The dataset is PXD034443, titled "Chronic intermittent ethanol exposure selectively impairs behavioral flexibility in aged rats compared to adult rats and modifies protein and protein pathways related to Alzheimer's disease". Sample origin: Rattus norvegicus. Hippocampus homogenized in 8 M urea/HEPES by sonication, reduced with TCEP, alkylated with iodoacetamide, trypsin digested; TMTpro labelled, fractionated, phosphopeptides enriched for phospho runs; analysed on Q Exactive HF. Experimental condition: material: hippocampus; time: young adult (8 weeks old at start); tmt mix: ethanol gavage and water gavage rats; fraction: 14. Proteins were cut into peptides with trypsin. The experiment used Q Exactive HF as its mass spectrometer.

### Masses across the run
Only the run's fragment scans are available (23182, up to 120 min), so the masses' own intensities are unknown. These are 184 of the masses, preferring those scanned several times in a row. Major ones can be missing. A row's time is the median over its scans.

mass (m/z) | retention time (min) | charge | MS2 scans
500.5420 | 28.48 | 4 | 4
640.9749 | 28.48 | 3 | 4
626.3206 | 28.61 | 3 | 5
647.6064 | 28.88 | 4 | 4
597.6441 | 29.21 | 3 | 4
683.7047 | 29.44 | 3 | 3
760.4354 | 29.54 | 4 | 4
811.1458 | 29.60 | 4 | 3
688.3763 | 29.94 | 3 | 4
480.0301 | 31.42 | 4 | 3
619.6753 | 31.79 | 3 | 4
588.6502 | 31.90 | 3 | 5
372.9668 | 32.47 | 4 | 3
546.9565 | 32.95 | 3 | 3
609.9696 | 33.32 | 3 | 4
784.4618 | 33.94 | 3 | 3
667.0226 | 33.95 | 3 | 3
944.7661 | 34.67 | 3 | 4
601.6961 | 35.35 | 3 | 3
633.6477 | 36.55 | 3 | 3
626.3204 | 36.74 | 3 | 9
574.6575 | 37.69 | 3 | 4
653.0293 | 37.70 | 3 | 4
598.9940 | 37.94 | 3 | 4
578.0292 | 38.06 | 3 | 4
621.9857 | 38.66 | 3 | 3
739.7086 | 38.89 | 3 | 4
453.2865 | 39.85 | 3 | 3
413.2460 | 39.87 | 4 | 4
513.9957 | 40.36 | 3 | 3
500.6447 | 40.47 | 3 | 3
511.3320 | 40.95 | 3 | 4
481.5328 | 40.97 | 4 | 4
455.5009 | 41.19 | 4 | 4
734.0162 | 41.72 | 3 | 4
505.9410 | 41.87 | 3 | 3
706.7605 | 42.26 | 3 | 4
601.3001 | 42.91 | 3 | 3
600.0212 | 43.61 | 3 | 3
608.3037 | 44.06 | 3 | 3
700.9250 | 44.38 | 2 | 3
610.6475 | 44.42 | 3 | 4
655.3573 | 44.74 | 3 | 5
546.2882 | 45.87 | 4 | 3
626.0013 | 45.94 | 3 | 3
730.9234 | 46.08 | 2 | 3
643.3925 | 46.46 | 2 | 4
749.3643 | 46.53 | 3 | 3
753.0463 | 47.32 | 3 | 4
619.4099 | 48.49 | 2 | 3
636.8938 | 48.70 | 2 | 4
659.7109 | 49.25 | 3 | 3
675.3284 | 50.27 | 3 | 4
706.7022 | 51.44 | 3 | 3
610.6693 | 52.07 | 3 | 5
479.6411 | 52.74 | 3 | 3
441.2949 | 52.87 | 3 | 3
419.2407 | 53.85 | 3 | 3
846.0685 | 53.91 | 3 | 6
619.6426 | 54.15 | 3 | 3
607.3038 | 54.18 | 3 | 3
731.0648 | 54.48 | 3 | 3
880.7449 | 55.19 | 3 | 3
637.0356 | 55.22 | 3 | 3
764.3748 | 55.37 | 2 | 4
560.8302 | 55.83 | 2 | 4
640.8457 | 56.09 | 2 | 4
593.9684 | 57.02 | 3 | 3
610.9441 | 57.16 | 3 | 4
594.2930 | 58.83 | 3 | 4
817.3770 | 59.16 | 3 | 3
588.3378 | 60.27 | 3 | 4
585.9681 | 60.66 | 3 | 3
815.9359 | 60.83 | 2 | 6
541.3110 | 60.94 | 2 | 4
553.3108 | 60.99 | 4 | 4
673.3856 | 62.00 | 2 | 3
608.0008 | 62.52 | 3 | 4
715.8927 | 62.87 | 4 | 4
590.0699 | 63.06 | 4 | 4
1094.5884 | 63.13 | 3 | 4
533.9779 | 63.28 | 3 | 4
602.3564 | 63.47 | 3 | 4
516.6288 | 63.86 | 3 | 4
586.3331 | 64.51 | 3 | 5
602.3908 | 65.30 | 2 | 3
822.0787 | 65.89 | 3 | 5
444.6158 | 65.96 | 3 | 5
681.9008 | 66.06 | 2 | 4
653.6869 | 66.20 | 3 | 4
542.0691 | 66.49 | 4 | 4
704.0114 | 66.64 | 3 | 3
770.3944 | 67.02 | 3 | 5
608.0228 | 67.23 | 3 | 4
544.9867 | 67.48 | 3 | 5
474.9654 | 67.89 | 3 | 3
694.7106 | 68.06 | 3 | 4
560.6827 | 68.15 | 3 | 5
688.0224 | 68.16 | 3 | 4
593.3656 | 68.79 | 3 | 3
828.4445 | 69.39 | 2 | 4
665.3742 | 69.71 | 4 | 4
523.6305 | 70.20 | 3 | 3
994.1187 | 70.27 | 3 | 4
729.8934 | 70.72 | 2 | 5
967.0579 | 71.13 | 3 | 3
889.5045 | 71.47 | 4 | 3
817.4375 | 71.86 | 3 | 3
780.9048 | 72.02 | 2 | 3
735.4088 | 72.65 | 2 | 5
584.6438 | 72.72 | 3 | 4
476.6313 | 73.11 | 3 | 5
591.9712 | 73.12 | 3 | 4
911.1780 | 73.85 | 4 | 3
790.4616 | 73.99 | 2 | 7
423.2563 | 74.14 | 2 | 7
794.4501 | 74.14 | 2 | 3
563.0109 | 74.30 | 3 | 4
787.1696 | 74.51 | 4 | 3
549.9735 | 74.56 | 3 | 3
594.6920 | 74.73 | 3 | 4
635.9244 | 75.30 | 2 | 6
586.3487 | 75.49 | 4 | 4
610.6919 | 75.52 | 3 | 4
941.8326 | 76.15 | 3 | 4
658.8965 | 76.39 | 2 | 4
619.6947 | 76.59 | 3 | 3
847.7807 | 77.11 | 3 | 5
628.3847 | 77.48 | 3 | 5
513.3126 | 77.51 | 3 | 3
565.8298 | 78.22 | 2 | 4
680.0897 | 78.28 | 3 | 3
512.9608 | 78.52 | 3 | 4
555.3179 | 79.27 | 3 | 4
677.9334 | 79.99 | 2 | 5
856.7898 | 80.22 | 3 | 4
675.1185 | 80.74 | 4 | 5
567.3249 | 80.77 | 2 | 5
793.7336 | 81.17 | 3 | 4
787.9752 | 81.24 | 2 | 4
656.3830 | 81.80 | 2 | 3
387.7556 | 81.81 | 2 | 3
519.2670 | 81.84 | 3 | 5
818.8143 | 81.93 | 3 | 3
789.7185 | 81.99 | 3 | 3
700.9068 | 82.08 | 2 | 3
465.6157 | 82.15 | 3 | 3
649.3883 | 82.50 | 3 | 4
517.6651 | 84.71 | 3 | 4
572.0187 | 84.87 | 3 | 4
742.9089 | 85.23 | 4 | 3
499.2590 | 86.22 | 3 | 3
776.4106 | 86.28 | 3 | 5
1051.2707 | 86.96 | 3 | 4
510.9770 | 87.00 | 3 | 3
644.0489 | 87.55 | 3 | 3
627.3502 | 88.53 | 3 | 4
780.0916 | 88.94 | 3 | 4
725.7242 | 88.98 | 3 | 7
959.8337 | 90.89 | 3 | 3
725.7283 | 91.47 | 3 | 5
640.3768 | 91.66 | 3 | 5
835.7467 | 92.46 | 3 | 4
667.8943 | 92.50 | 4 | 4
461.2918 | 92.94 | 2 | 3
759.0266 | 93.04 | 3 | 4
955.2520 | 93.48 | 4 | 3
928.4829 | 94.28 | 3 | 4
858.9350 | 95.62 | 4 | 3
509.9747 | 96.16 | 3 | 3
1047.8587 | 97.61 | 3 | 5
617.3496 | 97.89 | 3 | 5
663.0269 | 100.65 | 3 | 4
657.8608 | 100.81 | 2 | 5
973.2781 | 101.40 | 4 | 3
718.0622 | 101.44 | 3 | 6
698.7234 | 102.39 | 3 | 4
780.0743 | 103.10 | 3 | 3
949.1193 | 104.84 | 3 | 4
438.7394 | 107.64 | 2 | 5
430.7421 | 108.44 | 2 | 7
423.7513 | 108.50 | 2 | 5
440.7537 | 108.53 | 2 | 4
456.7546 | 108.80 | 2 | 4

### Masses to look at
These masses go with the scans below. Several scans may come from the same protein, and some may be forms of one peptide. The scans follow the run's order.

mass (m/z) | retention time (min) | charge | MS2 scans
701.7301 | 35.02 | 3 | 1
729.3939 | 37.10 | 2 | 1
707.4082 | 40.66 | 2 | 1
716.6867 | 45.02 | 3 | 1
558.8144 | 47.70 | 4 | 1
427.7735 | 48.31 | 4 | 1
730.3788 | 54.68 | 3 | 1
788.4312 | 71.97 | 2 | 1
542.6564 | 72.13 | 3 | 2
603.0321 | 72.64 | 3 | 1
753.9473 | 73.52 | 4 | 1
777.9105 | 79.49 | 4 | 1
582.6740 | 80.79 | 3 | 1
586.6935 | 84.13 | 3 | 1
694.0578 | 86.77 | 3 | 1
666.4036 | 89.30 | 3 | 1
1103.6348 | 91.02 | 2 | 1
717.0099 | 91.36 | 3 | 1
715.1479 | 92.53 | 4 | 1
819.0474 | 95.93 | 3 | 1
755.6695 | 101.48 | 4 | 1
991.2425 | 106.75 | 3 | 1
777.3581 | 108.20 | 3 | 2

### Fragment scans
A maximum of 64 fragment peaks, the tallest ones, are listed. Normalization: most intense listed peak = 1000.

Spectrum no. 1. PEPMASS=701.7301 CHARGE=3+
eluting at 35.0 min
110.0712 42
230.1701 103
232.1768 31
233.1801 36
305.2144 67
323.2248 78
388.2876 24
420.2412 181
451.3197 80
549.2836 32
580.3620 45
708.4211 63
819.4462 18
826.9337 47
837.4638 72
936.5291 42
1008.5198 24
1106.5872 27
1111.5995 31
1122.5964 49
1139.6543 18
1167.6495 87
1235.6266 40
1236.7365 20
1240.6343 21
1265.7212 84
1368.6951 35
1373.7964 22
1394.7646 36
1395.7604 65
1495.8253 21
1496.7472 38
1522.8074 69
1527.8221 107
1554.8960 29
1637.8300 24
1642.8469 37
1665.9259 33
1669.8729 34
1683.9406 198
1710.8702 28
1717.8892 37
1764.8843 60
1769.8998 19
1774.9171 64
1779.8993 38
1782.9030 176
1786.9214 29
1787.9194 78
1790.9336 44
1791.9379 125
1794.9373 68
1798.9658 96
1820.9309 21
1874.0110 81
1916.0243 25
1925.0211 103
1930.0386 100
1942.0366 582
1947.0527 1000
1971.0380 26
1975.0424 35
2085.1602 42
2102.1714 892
Candidate peptides: {"[+304.2071]-N[+0.9840]EK[+304.2071]GEVEQEK[+304.2071]": "99%"}
Matched peaks:
305.21 → whole tag
420.24 → b1
451.32 → y1
549.28 → b2
580.36 → y2
708.42 → y3
819.45 → y4-18
826.93 → b9(2+)
837.46 → y4
936.53 → y5
1122.60 → y7
1139.65 → a5
1167.65 → b5
1395.76 → b7
1554.90 → y8
1665.93 → y9-18
1683.94 → y9

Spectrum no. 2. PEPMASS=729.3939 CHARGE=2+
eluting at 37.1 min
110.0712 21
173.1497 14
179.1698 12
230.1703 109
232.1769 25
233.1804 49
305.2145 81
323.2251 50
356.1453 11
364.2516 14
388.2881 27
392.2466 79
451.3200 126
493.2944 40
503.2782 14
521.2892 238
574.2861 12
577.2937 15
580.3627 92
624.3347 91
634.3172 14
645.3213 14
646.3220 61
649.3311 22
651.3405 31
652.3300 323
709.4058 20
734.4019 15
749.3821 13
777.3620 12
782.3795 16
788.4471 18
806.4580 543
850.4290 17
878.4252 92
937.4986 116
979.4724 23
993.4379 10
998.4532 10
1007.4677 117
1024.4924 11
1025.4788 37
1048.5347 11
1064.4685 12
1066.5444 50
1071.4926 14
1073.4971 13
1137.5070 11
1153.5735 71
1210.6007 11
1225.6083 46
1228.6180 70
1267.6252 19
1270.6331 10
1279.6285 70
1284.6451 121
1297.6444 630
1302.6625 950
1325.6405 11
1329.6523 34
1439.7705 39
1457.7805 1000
Candidate peptides: {"[+304.2071]-SEMPEEK[+304.2071]": "99%"}
Matched peaks:
305.21 → whole tag
356.15 → int(PEE)
364.25 → a1
392.25 → b1
451.32 → y1
493.29 → a2
503.28 → b2-18
521.29 → b2
580.36 → y2
624.33 → a3
634.32 → b3-18
652.33 → b3
709.41 → y3
749.38 → b4
788.45 → y4-18
806.46 → y4
850.43 → a5
878.43 → b5
937.50 → y5
979.47 → a6
1007.47 → b6
1048.53 → y6-18
1066.54 → y6
1457.78 → prec

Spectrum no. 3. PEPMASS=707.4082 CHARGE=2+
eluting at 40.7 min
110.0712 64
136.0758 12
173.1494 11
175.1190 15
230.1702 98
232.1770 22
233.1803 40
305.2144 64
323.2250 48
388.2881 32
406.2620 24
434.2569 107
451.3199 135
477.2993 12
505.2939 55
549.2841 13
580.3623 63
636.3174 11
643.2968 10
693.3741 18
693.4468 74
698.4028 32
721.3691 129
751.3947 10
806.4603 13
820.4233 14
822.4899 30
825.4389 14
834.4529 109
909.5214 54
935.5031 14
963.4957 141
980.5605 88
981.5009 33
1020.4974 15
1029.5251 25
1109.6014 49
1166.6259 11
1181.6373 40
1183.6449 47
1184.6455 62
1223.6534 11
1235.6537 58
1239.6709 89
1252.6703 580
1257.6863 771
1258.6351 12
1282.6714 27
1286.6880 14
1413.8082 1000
Candidate peptides: {"[+304.2071]-EASELEK[+304.2071]": "99%"}
Matched peaks:
305.21 → whole tag
406.26 → a1
434.26 → b1
451.32 → y1
477.30 → a2
505.29 → b2
580.36 → y2
693.37 → a4
693.45 → y3
698.40 → prec-18(2+)
721.37 → b4
806.46 → a5
822.49 → y4
834.45 → b5
909.52 → y5
935.50 → a6
963.50 → b6
980.56 → y6
1413.81 → prec

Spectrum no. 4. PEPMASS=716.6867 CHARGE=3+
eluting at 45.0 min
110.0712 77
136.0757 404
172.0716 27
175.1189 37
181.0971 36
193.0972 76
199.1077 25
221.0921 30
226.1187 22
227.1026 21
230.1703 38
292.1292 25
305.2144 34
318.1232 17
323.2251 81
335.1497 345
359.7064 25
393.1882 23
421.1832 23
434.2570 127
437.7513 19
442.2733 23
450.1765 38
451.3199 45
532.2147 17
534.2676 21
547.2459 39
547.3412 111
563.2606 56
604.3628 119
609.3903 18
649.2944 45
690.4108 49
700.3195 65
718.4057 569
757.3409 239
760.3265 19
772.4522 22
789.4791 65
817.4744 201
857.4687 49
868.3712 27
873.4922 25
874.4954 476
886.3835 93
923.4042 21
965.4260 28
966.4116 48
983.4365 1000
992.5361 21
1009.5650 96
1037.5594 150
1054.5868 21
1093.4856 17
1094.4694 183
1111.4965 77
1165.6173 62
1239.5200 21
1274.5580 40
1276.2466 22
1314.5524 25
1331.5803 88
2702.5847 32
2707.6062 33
Candidate peptides: {"[+304.2071]-EIGNVGYQPEGHLDC[+57.0215]R": "99%"}
Matched peaks:
110.07 → immonium H
136.08 → immonium Y
172.07 → int(GN)
175.12 → y1
193.10 → int(GY-28)
199.11 → int(PE-28)
221.09 → int(GY)
226.12 → int(QP)
227.10 → int(PE)
292.13 → int(YQ)
305.21 → whole tag
318.12 → y2-17
335.15 → y2
421.18 → int(PEGH)
434.26 → b1
450.18 → y3
534.27 → int(PEGHL)
547.25 → y9-18(2+)
547.34 → b2
563.26 → y4
604.36 → b3
649.29 → int(PEGHLD)
690.41 → a4
700.32 → y5
718.41 → b4
757.34 → y6
789.48 → a5
817.47 → b5
857.47 → b6-17
868.37 → y7-18
874.50 → b6
886.38 → y7
965.43 → y8-18
966.41 → y8-17
983.44 → y8
1009.57 → a7
1037.56 → b7
1093.49 → y9-18
1094.47 → y9-17
1111.50 → y9
1165.62 → b8
1274.56 → y10
1314.55 → y11-17
1331.58 → y11

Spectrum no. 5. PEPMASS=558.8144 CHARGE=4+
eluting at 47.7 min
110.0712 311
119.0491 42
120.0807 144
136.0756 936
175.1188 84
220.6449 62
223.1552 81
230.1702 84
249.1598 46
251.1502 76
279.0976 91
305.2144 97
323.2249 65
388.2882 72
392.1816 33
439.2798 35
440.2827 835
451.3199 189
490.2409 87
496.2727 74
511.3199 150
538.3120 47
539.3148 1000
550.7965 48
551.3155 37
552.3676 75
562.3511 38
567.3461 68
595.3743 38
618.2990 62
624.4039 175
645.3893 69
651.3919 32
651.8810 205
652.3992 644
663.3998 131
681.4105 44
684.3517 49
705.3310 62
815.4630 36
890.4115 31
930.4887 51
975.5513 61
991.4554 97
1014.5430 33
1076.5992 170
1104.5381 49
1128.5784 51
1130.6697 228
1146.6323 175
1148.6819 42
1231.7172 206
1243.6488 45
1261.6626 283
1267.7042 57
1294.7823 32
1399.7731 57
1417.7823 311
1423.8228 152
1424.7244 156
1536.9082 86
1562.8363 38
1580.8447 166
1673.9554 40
Candidate peptides: no reliable match

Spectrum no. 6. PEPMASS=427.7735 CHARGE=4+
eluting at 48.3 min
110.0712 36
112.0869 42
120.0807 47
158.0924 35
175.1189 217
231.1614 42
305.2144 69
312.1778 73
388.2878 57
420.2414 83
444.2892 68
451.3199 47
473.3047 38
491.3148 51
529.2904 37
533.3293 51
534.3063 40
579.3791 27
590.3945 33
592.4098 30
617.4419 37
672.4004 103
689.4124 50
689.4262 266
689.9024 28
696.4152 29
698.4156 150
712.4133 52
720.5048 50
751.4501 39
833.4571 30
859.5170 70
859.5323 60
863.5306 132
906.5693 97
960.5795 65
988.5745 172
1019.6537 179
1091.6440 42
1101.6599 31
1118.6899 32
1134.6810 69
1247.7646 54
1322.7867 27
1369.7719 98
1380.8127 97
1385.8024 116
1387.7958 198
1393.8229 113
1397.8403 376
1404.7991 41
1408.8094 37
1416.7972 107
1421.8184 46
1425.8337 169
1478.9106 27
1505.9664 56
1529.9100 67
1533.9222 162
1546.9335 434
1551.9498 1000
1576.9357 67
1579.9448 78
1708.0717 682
Candidate peptides: {"[+304.2071]-RLDLGELK[+304.2071]R": "99%"}
Matched peaks:
112.09 → immonium R-17
158.09 → y1-17
175.12 → y1
231.16 → b1(2+)
305.21 → whole tag
590.39 → y2-17
672.40 → b3-17
689.43 → b3
720.50 → y3
859.53 → b5
906.57 → y5
960.58 → a6
988.57 → b6
1019.65 → y6
1101.66 → b7
1134.68 → y7
1247.76 → y8
1708.07 → prec

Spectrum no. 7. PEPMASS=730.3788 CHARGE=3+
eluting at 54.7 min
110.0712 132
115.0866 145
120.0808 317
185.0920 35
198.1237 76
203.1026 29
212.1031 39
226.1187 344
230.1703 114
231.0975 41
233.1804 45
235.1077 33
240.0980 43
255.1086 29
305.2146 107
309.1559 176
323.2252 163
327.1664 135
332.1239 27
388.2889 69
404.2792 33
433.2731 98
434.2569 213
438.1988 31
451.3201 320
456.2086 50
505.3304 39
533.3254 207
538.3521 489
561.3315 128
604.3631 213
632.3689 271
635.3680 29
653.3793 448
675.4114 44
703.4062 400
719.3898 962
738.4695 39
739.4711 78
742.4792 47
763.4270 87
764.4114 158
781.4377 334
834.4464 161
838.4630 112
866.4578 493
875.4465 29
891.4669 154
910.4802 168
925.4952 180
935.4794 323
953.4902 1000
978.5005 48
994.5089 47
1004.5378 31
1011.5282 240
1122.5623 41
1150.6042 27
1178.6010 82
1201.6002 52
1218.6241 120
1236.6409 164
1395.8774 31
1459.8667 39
Candidate peptides: {"[+304.2071]-EVADFSPQTEQDSK[+304.2071]": "99%"}
Matched peaks:
120.08 → immonium F
185.09 → int(SP)
198.12 → int(PQ-28)
203.10 → int(TE-28)
226.12 → int(PQ)
231.10 → int(TE)
235.11 → int(FS)
305.21 → whole tag
309.16 → int(PQT-18)
327.17 → int(PQT)
434.26 → b1
451.32 → y1
456.21 → int(PQTE)
505.33 → a2
533.33 → b2
538.35 → y2
604.36 → b3
635.37 → y3-18
653.38 → y3
719.39 → b4
763.43 → y4-18
764.41 → y4-17
781.44 → y4
838.46 → a5
866.46 → b5
910.48 → y5
925.50 → a6
935.48 → b6-18
953.49 → b6
994.51 → y6-17
1011.53 → y6
1122.56 → y7-17
1150.60 → a8
1178.60 → b8
1218.62 → y8-18
1236.64 → y8

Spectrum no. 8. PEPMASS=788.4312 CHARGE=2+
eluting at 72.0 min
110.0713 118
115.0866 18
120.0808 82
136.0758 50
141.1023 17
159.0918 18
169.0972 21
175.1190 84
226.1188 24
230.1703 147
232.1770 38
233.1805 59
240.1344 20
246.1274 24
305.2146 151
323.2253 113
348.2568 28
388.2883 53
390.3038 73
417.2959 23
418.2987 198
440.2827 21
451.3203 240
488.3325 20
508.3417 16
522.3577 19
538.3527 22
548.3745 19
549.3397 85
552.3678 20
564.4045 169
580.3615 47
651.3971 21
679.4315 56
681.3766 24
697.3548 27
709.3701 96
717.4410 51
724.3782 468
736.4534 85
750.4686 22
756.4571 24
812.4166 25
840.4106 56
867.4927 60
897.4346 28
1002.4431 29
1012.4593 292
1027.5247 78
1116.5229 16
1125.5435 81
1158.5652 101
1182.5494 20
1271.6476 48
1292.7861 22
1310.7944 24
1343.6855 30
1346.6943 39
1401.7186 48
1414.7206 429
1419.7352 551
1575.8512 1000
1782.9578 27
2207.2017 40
Candidate peptides: {"[+304.2071]-LMC[+57.0215]MGDIK[+304.2071]": "99%"}
Matched peaks:
305.21 → whole tag
390.30 → a1
418.30 → b1
451.32 → y1
549.34 → b2
564.40 → y2
679.43 → y3
681.38 → a3
709.37 → b3
736.45 → y4
812.42 → a4
840.41 → b4
867.49 → y5
897.43 → b5
1012.46 → b6
1027.52 → y6
1125.54 → b7
1158.57 → y7
1575.85 → prec

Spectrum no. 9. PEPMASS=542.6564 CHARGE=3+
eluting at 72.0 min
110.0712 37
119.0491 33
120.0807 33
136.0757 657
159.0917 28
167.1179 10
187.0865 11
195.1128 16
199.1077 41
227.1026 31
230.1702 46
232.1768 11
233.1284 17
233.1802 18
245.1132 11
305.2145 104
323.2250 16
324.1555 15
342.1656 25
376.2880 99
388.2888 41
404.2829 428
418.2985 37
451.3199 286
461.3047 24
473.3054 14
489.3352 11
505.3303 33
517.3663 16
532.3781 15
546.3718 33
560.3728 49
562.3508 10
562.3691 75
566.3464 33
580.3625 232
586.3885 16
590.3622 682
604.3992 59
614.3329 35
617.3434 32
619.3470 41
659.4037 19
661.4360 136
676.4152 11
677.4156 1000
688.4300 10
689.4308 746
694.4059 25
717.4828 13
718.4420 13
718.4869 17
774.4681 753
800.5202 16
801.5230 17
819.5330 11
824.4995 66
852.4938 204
Candidate peptides: {"[+304.2071]-VWVYPPEK[+304.2071]": "99%"}
Matched peaks:
136.08 → immonium Y
159.09 → immonium W
167.12 → int(PP-28)
195.11 → int(PP)
199.11 → int(PE-28)
227.10 → int(PE)
305.21 → whole tag
324.16 → int(PPE)
376.29 → a1
404.28 → b1
451.32 → y1
562.35 → y2-18
562.37 → a2
580.36 → y2
590.36 → b2
659.40 → y3-18
661.44 → a3
677.42 → y3
689.43 → b3
774.47 → y4
824.50 → a4
852.49 → b4

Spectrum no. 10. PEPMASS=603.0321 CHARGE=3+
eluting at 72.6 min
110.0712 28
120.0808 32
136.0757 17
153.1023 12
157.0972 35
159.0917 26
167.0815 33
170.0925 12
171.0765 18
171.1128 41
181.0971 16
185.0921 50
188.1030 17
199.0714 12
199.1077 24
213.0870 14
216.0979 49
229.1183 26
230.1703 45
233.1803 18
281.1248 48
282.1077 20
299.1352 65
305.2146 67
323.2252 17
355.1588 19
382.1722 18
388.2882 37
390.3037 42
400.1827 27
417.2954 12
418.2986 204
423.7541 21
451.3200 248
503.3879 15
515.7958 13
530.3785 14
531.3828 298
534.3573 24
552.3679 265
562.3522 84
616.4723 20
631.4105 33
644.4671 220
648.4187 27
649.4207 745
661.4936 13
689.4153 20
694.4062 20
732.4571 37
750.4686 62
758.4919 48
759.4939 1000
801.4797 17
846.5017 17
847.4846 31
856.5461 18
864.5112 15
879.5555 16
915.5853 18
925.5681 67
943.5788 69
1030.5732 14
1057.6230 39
Candidate peptides: {"[+304.2071]-LLLDPSNTPTK[+304.2071]": "99%"}
Matched peaks:
157.10 → int(PS-28)
167.08 → int(PS-18)
171.11 → int(TP-28)
181.10 → int(TP-18)
185.09 → int(PS)
188.10 → int(NT-28)
199.11 → int(TP)
213.09 → int(DP)
216.10 → int(NT)
229.12 → int(LD)
281.12 → int(PSN-18)
299.14 → int(PSN)
305.21 → whole tag
390.30 → a1
400.18 → int(PSNT)
418.30 → b1
423.75 → y5-18(2+)
451.32 → y1
503.39 → a2
515.80 → y7-18(2+)
531.38 → b2
534.36 → y2-18
552.37 → y2
616.47 → a3
631.41 → y3-18
644.47 → b3
649.42 → y3
732.46 → y4-18
750.47 → y4
759.49 → b4
846.50 → y5-18
847.48 → y5-17
856.55 → b5
864.51 → y5
915.59 → a6
925.57 → b6-18
943.58 → b6
1057.62 → b7

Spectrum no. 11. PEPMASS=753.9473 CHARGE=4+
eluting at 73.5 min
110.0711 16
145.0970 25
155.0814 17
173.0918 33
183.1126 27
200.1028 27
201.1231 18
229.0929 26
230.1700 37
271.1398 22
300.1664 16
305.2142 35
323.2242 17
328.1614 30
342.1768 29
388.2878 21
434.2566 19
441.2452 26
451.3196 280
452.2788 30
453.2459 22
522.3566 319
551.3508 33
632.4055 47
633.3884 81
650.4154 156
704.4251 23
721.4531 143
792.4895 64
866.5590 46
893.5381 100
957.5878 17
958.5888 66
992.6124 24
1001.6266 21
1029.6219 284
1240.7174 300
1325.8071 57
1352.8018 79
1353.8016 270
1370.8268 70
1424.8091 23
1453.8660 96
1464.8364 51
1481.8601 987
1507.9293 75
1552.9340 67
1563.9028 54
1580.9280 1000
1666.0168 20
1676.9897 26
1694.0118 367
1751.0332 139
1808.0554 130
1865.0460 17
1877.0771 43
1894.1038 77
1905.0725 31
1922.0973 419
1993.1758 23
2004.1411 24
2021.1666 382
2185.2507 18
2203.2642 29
Candidate peptides: {"[+304.2071]-EK[+304.2071]YPNLQVIGGNVVTAAQAK[+304.2071]": "99%"}
Matched peaks:
145.10 → int(TA-28)
155.08 → int(TA-18)
173.09 → int(TA)
183.11 → int(VT-18)
200.10 → int(AQ)
201.12 → int(VT)
229.09 → int(GGN)
271.14 → int(GNV)
305.21 → whole tag
328.16 → int(GGNV)
342.18 → int(IGGN)
434.26 → b1
451.32 → y1
453.25 → int(PNLQ)
522.36 → y2
632.41 → y3-18
633.39 → y3-17
650.42 → y3
704.43 → y4-17
721.45 → y4
792.49 → y5
866.56 → b2
893.54 → y6
992.61 → y7
1001.63 → a3
1029.62 → b3
1240.72 → b5
1325.81 → a6
1353.80 → b6
1453.87 → a7
1464.84 → b7-17
1481.86 → b7
1552.93 → a8
1563.90 → b8-17
1580.93 → b8
1666.02 → a9
1676.99 → b9-17
1694.01 → b9
1751.03 → b10
1808.06 → b11
1894.10 → a12
1905.07 → b12-17
1922.10 → b12
1993.18 → a13
2004.14 → b13-17
2021.17 → b13
2203.26 → b15-18

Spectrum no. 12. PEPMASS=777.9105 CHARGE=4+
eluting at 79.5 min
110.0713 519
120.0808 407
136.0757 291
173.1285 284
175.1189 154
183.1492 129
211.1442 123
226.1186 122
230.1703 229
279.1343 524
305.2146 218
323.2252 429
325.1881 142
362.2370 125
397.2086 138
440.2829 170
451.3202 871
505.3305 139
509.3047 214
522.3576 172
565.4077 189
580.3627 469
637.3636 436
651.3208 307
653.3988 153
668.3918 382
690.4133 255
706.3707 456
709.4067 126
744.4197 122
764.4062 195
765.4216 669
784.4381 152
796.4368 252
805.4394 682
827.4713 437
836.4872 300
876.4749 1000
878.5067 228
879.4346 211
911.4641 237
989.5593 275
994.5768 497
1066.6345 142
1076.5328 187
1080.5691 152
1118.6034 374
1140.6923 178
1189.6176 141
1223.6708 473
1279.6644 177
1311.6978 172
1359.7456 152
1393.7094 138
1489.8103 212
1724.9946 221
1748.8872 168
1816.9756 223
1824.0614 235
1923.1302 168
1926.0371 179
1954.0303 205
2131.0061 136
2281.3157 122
Candidate peptides: {"[+304.2071]-TQDGVALEIQPLNSQEGLDSEEK[+304.2071]": "99%"}
Matched peaks:
305.21 → whole tag
325.19 → int(PLN)
451.32 → y1
580.36 → y2
706.37 → b4
709.41 → y3
796.44 → y4
805.44 → b5
876.47 → b6
911.46 → y5
989.56 → b7
1118.60 → b8
1359.75 → b10

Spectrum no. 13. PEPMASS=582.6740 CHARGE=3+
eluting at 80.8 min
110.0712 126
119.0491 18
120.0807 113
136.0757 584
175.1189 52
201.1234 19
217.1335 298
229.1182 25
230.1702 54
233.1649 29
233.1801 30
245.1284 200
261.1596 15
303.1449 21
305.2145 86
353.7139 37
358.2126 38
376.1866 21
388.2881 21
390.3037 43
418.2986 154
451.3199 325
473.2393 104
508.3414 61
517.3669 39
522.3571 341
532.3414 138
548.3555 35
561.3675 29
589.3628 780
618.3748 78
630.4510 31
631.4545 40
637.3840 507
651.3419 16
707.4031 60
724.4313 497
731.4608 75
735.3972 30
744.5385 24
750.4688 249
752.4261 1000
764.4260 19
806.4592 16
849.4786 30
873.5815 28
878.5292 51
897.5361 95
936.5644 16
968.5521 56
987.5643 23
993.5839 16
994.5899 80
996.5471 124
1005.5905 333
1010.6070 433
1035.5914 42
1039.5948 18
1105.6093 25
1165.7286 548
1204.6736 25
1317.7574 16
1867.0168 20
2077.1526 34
Candidate peptides: {"[+304.2071]-LNGYPFLDAK[+304.2071]": "99%"}
Matched peaks:
120.08 → immonium F
136.08 → immonium Y
201.12 → int(LD-28)
217.13 → int(PF-28)
229.12 → int(LD)
233.16 → int(FL-28)
245.13 → int(PF)
261.16 → int(FL)
305.21 → whole tag
358.21 → int(PFL)
376.19 → int(FLD)
390.30 → a1
418.30 → b1
451.32 → y1
473.24 → int(PFLD)
522.36 → y2
532.34 → b2
561.37 → a3
589.36 → b3
637.38 → y3
724.43 → a4
735.40 → b4-17
750.47 → y4
752.43 → b4
849.48 → b5
897.54 → y5
968.55 → a6
994.59 → y6
996.55 → b6

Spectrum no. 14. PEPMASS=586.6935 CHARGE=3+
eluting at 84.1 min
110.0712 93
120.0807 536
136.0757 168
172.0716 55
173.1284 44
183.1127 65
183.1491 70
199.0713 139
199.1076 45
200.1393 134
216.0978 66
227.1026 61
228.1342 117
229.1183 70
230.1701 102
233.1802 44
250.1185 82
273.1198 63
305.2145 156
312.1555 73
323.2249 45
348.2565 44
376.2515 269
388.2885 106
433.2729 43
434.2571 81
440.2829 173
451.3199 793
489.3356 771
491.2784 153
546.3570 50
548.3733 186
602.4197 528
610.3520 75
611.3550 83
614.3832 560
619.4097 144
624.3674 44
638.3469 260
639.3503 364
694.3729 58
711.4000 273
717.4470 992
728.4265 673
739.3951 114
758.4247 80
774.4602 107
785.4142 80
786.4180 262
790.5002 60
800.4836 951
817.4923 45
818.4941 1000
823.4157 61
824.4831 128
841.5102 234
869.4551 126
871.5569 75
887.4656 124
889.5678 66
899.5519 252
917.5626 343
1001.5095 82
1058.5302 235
Candidate peptides: {"[+304.2071]-AIIDTVINYK[+304.2071]": "99%"}
Matched peaks:
136.08 → immonium Y
200.14 → int(IN-28)
228.13 → int(IN)
229.12 → int(ID)
305.21 → whole tag
348.26 → a1
376.25 → b1
451.32 → y1
489.34 → b2
602.42 → b3
614.38 → y2
711.40 → y3-17
717.45 → b4
728.43 → y3
790.50 → a5
800.48 → b5-18
818.49 → b5
824.48 → y4-17
841.51 → y4
889.57 → a6
899.55 → b6-18
917.56 → b6

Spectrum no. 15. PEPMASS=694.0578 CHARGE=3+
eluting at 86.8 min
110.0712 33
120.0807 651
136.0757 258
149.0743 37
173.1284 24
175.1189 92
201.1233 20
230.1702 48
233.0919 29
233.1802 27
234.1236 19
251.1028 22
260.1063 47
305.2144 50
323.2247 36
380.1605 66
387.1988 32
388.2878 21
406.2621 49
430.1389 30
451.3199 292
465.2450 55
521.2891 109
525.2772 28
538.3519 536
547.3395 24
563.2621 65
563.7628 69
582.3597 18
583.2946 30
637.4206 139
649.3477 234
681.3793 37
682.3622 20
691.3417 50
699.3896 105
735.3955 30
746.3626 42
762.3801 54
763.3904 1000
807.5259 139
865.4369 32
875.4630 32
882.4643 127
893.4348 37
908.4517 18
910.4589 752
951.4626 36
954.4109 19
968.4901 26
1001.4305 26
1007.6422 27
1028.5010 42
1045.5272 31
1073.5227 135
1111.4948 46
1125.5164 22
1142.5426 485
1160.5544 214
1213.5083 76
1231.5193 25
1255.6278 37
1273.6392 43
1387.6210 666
Candidate peptides: {"[+304.2071]-TDQNFYSLLGVSK[+304.2071]": "99%"}
Matched peaks:
120.08 → immonium F
136.08 → immonium Y
173.13 → int(SL-28)
201.12 → int(SL)
233.09 → int(YS-18)
251.10 → int(YS)
305.21 → whole tag
406.26 → b1
451.32 → y1
521.29 → b2
538.35 → y2
637.42 → y3
649.35 → b3
735.40 → a4
746.36 → b4-17
763.39 → b4
807.53 → y5
882.46 → a5
893.43 → b5-17
910.46 → b5
1007.64 → y7
1045.53 → a6
1073.52 → b6
1142.54 → b7-18
1160.55 → b7
1255.63 → b8-18
1273.64 → b8

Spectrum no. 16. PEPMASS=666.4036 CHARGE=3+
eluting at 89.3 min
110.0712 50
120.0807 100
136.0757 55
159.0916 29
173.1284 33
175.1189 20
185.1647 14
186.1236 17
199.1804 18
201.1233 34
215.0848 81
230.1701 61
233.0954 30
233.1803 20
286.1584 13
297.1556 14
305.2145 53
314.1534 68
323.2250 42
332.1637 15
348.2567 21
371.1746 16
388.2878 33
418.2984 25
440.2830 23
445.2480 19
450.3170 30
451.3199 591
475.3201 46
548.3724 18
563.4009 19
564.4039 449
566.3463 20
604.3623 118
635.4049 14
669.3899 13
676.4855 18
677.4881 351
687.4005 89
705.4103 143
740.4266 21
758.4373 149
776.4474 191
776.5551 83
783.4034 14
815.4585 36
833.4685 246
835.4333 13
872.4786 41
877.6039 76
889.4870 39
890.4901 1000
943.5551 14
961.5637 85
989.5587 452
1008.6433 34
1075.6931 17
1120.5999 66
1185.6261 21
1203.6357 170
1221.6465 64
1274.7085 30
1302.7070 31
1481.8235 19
Candidate peptides: {"[+304.2071]-GIETAGGVMTVLIK[+304.2071]": "80%", "[+304.2071]-GLETAGGVMTVLIK[+304.2071]": "20%"}
I/L variants: identical fragment masses.
Matched peaks, assuming the first:
173.13 → int(TV-28)
201.12 → int(TV)
215.08 → int(MT-18)
233.10 → int(MT)
305.21 → whole tag
314.15 → int(VMT-18)
332.16 → int(VMT)
445.25 → int(MTVL)
451.32 → y1
475.32 → b2
564.40 → y2
604.36 → b3
677.49 → y3
687.40 → b4-18
705.41 → b4
758.44 → b5-18
776.45 → b5
776.56 → y4
815.46 → b6-18
833.47 → b6
872.48 → b7-18
877.60 → y5
890.49 → b7
961.56 → a8
989.56 → b8
1008.64 → y6
1120.60 → b9
1203.64 → b10-18
1221.65 → b10
1302.71 → b11-18

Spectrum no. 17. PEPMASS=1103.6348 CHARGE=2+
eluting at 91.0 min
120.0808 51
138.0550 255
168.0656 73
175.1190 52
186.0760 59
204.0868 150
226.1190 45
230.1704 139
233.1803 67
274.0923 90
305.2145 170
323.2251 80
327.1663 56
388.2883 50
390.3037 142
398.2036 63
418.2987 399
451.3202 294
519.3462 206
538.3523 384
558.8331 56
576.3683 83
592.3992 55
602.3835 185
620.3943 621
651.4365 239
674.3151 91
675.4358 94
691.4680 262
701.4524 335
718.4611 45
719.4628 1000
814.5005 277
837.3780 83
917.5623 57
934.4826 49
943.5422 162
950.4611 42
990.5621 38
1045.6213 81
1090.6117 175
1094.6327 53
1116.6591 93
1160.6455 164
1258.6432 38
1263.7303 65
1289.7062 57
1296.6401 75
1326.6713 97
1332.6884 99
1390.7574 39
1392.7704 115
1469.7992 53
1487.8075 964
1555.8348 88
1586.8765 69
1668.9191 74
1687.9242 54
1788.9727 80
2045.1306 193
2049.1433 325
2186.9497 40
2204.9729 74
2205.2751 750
Candidate peptides: {"[+304.2071]-LTTVPTQAFEYLSK[+304.2071]": "99%"}
Matched peaks:
120.08 → immonium F
305.21 → whole tag
327.17 → int(PTQ)
390.30 → a1
398.20 → int(PTQA)
418.30 → b1
451.32 → y1
519.35 → b2
538.35 → y2
592.40 → a3
602.38 → b3-18
620.39 → b3
651.44 → y3
674.32 → int(PTQAFE)
691.47 → a4
701.45 → b4-18
719.46 → b4
814.50 → y4
917.56 → b6
943.54 → y5
1045.62 → b7
1090.61 → y6
1094.63 → prec-18(2+)
1116.66 → b8
1263.73 → b9
1289.71 → y8
1390.76 → y9
1392.77 → b10
1469.80 → y10-18
1487.81 → y10
1555.83 → b11
1586.88 → y11
1668.92 → b12
1687.92 → y12
1788.97 → y13

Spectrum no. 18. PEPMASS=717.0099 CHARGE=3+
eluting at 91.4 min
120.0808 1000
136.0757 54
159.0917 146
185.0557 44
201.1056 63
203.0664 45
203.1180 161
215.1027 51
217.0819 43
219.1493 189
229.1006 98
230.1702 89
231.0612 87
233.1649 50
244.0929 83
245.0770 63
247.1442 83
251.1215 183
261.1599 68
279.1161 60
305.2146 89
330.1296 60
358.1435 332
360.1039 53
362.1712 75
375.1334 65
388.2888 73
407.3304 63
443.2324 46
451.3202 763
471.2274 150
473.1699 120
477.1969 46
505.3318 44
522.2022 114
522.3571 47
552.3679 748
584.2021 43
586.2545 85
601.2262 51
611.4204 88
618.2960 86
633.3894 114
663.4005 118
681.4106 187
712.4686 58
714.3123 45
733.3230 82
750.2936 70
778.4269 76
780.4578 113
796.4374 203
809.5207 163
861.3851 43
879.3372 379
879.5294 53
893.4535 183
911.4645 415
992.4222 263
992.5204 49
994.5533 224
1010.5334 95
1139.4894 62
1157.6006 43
Candidate peptides: {"FMQDPMEIFVDDETK[+304.2071]": "99%"}
Matched peaks:
120.08 → immonium F
201.11 → int(PM-28)
203.07 → int(DD-28)
215.10 → int(VD)
217.08 → int(DE-28)
219.15 → int(FV-28)
229.10 → int(PM)
231.06 → int(DD)
233.16 → int(IF-28)
244.09 → int(QD)
245.08 → int(DE)
247.14 → int(FV)
251.12 → a2
261.16 → int(IF)
279.12 → b2
305.21 → whole tag
330.13 → int(VDD)
358.14 → int(PME)
360.10 → int(DDE)
362.17 → int(FVD)
375.13 → int(MQD)
451.32 → y1
471.23 → int(PMEI)
473.17 → int(DPME)
477.20 → int(FVDD)
522.20 → b4
552.37 → y2
618.30 → int(PMEIF)
663.40 → y3-18
681.41 → y3
750.29 → b6
778.43 → y4-18
796.44 → y4
879.34 → b7
893.45 → y5-18
911.46 → y5
992.42 → b8
992.52 → y6-18
1010.53 → y6
1139.49 → b9
1157.60 → y7

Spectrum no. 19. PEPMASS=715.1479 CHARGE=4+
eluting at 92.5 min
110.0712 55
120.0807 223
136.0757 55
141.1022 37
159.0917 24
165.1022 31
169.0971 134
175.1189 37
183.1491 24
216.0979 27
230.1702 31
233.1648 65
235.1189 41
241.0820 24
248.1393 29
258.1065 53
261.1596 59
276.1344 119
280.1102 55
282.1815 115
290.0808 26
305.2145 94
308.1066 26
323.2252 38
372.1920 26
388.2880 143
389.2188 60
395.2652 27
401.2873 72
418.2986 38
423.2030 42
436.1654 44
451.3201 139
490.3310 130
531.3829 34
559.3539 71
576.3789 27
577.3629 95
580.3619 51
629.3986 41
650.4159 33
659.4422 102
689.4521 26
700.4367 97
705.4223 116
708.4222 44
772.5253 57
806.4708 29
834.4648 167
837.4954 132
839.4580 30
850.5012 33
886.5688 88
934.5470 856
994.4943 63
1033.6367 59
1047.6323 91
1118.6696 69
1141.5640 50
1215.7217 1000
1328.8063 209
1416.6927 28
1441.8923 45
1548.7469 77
Candidate peptides: {"K[+304.2071]GSQEC[+57.0215]FQFILPALPHAIDLLR": "95%"}
Matched peaks:
110.07 → immonium H
120.08 → immonium F
141.10 → int(PA-28)
169.10 → int(PA)
175.12 → y1
216.10 → int(SQ)
233.16 → int(FI-28)
235.12 → int(PH)
248.14 → int(FQ-28)
258.11 → int(QE)
261.16 → int(FI)
276.13 → int(FQ)
280.11 → int(C[+57.0215]F-28)
282.18 → int(LPA)
290.08 → int(EC[+57.0215])
305.21 → whole tag
308.11 → int(C[+57.0215]F)
389.22 → int(QFI)
395.27 → int(ILPA)
401.29 → y3
423.20 → int(FQF)
436.17 → int(C[+57.0215]FQ)
490.33 → b2
559.35 → b3-18
577.36 → b3
629.40 → y5
700.44 → y6
705.42 → b4
806.47 → a5
834.46 → b5
837.50 → y7
850.50 → y15-17(2+)
934.55 → y8
994.49 → b6
1047.63 → y9
1118.67 → y10
1141.56 → b7
1215.72 → y11
1328.81 → y12
1416.69 → b9
1441.89 → y13

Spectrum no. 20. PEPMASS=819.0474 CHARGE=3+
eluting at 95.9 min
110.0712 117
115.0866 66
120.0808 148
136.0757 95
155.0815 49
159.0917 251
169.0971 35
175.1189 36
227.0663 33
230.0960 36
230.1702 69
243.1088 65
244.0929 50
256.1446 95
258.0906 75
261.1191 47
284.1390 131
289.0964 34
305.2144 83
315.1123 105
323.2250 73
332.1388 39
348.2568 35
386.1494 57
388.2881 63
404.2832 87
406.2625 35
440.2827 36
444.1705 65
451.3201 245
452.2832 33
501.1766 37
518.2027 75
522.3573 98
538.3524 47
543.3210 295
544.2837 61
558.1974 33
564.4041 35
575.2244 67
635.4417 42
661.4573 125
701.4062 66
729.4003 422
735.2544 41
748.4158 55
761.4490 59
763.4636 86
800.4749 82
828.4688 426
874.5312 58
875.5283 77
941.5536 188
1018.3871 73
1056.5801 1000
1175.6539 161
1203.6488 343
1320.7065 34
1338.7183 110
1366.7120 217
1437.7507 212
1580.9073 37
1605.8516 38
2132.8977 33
Candidate peptides: {"[+304.2071]-THWVIDFYAPWC[+57.0215]GPC[+57.0215]QN": "99%"}
Matched peaks:
110.07 → immonium H
120.08 → immonium F
136.08 → immonium Y
155.08 → int(GP)
159.09 → immonium W
169.10 → int(AP)
230.10 → int(PC[+57.0215]-28)
243.11 → y2-18
244.09 → y2-17
256.14 → int(PW-28)
258.09 → int(PC[+57.0215])
261.12 → y2
284.14 → int(PW)
289.10 → int(C[+57.0215]Q)
305.21 → whole tag
315.11 → int(C[+57.0215]GP)
386.15 → int(PC[+57.0215]Q)
406.26 → b1
444.17 → int(PWC[+57.0215])
501.18 → y4-17
518.20 → y4
543.32 → b2
558.20 → y5-17
575.22 → y5
701.41 → a3
729.40 → b3
735.25 → y6
800.47 → a4
828.47 → b4
941.55 → b5
1018.39 → y8
1056.58 → b6
1175.65 → a7
1203.65 → b7
1338.72 → a8
1366.71 → b8
1437.75 → b9

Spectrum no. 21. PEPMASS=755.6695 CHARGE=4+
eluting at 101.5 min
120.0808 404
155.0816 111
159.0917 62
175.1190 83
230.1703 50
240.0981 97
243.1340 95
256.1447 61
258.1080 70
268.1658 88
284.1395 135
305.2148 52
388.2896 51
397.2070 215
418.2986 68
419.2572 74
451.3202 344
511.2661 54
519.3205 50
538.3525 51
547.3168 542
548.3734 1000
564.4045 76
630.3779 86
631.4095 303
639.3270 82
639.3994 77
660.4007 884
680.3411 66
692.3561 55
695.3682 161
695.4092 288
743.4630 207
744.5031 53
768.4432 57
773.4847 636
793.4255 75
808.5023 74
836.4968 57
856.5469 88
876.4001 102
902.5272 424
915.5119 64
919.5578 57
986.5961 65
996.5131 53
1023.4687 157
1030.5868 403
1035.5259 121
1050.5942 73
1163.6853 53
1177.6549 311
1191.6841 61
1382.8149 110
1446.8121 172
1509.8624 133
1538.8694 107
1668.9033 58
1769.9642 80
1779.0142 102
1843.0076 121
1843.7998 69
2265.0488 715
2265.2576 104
Candidate peptides: {"[+304.2071]-NQLLEQFPGIEPWLNQIM[+15.9949]PK[+304.2071]": "99%"}
Matched peaks:
120.08 → immonium F
155.08 → int(PG)
159.09 → immonium W
240.10 → int(EQ-18)
243.13 → int(LE)
256.14 → int(PW-28)
258.11 → int(EQ)
268.17 → int(PGI)
284.14 → int(PW)
305.21 → whole tag
397.21 → int(PGIE)
419.26 → b1
451.32 → y1
511.27 → int(PWLN)
519.32 → a2
547.32 → b2
548.37 → y2
631.41 → y3-64
639.33 → int(PWLNQ)
660.40 → b3
680.34 → int(PGIEPW)
695.41 → y3
773.48 → b4
902.53 → b5
986.60 → y6-64
1030.59 → b6
1050.59 → y6
1163.69 → y7
1177.65 → b7
1382.81 → y9-64
1446.81 → y9
1779.01 → y13-64
1843.01 → y13

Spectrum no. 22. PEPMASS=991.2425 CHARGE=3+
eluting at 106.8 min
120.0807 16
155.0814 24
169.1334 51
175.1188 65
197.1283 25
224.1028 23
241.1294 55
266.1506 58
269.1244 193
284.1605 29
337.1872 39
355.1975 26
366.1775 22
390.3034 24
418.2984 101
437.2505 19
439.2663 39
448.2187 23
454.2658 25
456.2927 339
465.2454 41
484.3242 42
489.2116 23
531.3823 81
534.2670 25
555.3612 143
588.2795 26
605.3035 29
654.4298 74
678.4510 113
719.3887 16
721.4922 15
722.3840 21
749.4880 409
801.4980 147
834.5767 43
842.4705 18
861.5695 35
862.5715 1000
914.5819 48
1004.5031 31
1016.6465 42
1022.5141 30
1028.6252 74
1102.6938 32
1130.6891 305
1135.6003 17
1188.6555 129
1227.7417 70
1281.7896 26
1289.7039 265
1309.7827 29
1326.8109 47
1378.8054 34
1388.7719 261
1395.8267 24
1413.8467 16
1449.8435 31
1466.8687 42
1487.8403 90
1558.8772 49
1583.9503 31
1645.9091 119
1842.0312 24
Candidate peptides: {"[+304.2071]-IIFALPGNPVSAVVTC[+57.0215]NLFVVPALR": "99%"}
Matched peaks:
120.08 → immonium F
155.08 → int(PG)
169.13 → int(PV-28)
175.12 → y1
197.13 → int(PV)
266.15 → int(PVS-18)
269.12 → int(PGN)
284.16 → int(PVS)
355.20 → int(PVSA)
366.18 → int(PGNP)
390.30 → a1
418.30 → b1
439.27 → y4-17
454.27 → int(PVSAV)
456.29 → y4
465.25 → int(PGNPV)
489.21 → int(TC[+57.0215]NL)
531.38 → b2
555.36 → y5
654.43 → y6
678.45 → b3
721.49 → a4
749.49 → b4
801.50 → y7
834.58 → a5
862.57 → b5
914.58 → y8
1016.65 → b7
1028.63 → y9
1102.69 → a8
1130.69 → b8
1188.66 → y10
1227.74 → b9
1289.70 → y11
1309.78 → b10-17
1326.81 → b10
1388.77 → y12
1395.83 → b11-18
1413.85 → b11
1466.87 → b12-18
1487.84 → y13
1558.88 → y14
1583.95 → b13
1645.91 → y15
1842.03 → y17

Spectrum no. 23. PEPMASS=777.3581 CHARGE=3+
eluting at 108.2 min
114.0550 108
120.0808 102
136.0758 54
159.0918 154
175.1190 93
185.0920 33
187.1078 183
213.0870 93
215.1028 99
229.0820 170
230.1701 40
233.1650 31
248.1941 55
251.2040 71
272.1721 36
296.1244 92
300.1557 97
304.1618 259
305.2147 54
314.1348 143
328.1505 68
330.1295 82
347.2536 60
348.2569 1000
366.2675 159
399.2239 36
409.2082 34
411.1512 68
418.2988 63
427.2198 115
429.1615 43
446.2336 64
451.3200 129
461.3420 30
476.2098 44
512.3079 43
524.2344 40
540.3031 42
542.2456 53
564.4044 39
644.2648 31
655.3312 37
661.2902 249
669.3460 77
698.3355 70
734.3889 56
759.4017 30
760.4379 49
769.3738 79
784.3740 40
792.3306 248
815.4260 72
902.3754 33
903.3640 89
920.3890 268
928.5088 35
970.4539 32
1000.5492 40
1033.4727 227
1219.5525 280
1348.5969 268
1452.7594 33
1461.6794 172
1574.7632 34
Candidate peptides: {"[+42.0106]-ADVDPDTLLEWLQMGQGDER": "99%"}
Matched peaks:
114.06 → b1
159.09 → immonium W
175.12 → y1
185.09 → int(DP-28)
187.11 → int(DV-28)
213.09 → int(DP)
215.10 → int(DV)
229.08 → b2
296.12 → int(PDT-18)
300.16 → a3
304.16 → y2
314.13 → int(PDT)
328.15 → b3
330.13 → int(DVD)
427.22 → int(PDTL)
429.16 → int(DPDT)
476.21 → y4
540.30 → int(PDTLL)
644.26 → y6-17
661.29 → y6
669.35 → int(PDTLLE)
792.33 → y7
902.38 → y8-18
903.36 → y8-17
920.39 → y8
1033.47 → y9
1219.55 → y10
1348.60 → y11
1461.68 → y12
1574.76 → y13

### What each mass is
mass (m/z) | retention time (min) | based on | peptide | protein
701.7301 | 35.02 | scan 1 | [+304.2071]-N[+0.9840]EK[+304.2071]GEVEQEK[+304.2071] | Atp2b4
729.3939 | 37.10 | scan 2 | [+304.2071]-SEMPEEK[+304.2071] | Atp2b4
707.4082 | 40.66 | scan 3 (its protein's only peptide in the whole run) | [+304.2071]-EASELEK[+304.2071] | Zfp512 (rests on one peptide)
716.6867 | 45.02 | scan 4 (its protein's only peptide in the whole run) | [+304.2071]-EIGNVGYQPEGHLDC[+57.0215]R | Shroom2 (rests on one peptide)
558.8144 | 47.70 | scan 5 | no label | -
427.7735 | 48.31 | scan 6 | [+304.2071]-RLDLGELK[+304.2071]R | Lrrc4b
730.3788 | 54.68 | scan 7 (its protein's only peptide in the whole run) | [+304.2071]-EVADFSPQTEQDSK[+304.2071] | Plekhg1 (rests on one peptide)
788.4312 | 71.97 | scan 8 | [+304.2071]-LMC[+57.0215]MGDIK[+304.2071] | Hectd1
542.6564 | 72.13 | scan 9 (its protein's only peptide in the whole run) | [+304.2071]-VWVYPPEK[+304.2071] | Hpx (rests on one peptide)
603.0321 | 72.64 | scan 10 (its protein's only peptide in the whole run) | [+304.2071]-LLLDPSNTPTK[+304.2071] | Lamtor1 (rests on one peptide)
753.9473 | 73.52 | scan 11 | [+304.2071]-EK[+304.2071]YPNLQVIGGNVVTAAQAK[+304.2071] | Impdh2
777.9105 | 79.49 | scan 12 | [+304.2071]-TQDGVALEIQPLNSQEGLDSEEK[+304.2071] | Atp2b4
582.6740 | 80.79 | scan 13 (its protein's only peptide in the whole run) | [+304.2071]-LNGYPFLDAK[+304.2071] | Clcn3 (rests on one peptide)
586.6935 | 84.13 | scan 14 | [+304.2071]-AIIDTVINYK[+304.2071] | Smarca2
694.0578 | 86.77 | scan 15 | [+304.2071]-TDQNFYSLLGVSK[+304.2071] | Dnajc10
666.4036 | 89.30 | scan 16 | [+304.2071]-GIETAGGVMTVLIK[+304.2071] (I or L uncertain) | Hspa8 (or a close relative)
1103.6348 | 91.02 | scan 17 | [+304.2071]-LTTVPTQAFEYLSK[+304.2071] | Lrrc4b
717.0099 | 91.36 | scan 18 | FMQDPMEIFVDDETK[+304.2071] | Ddx39b
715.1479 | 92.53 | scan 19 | K[+304.2071]GSQEC[+57.0215]FQFILPALPHAIDLLR | Gphn
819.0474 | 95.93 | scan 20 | [+304.2071]-THWVIDFYAPWC[+57.0215]GPC[+57.0215]QN | Dnajc10
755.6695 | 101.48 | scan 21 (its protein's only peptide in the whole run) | [+304.2071]-NQLLEQFPGIEPWLNQIM[+15.9949]PK[+304.2071] | Mcts1 (rests on one peptide)
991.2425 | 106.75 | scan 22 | [+304.2071]-IIFALPGNPVSAVVTC[+57.0215]NLFVVPALR | Gphn
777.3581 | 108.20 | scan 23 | [+42.0106]-ADVDPDTLLEWLQMGQGDER | Hectd1

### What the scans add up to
- Scans 1, 2 and 12: 3 peptides of Plasma membrane calcium-transporting ATPase 4 (Atp2b4, Q64542). These scans cover residues 315-337, 555-561 and 733-742 of its 1203 residues.
- Scans 6 and 17: 2 peptides of Leucine-rich repeat-containing protein 4B (Lrrc4b, P0CC10). These scans cover residues 148-161 and 188-196 of its 709 residues.
- Scans 8 and 23: 2 peptides of E3 ubiquitin-protein ligase (Hectd1, D3ZLS5). These scans cover residues 2-21 and 2273-2280 of its 2610 residues.
- Scans 15 and 20: 2 peptides of DnaJ homolog subfamily C member 10 (Dnajc10, Q498R3). These scans cover residues 32-44 and 689-705 of its 793 residues.
- Scans 19 and 22: 2 peptides of Gephyrin (Gphn, Q03555). These scans cover residues 162-183 and 652-676 of its 768 residues.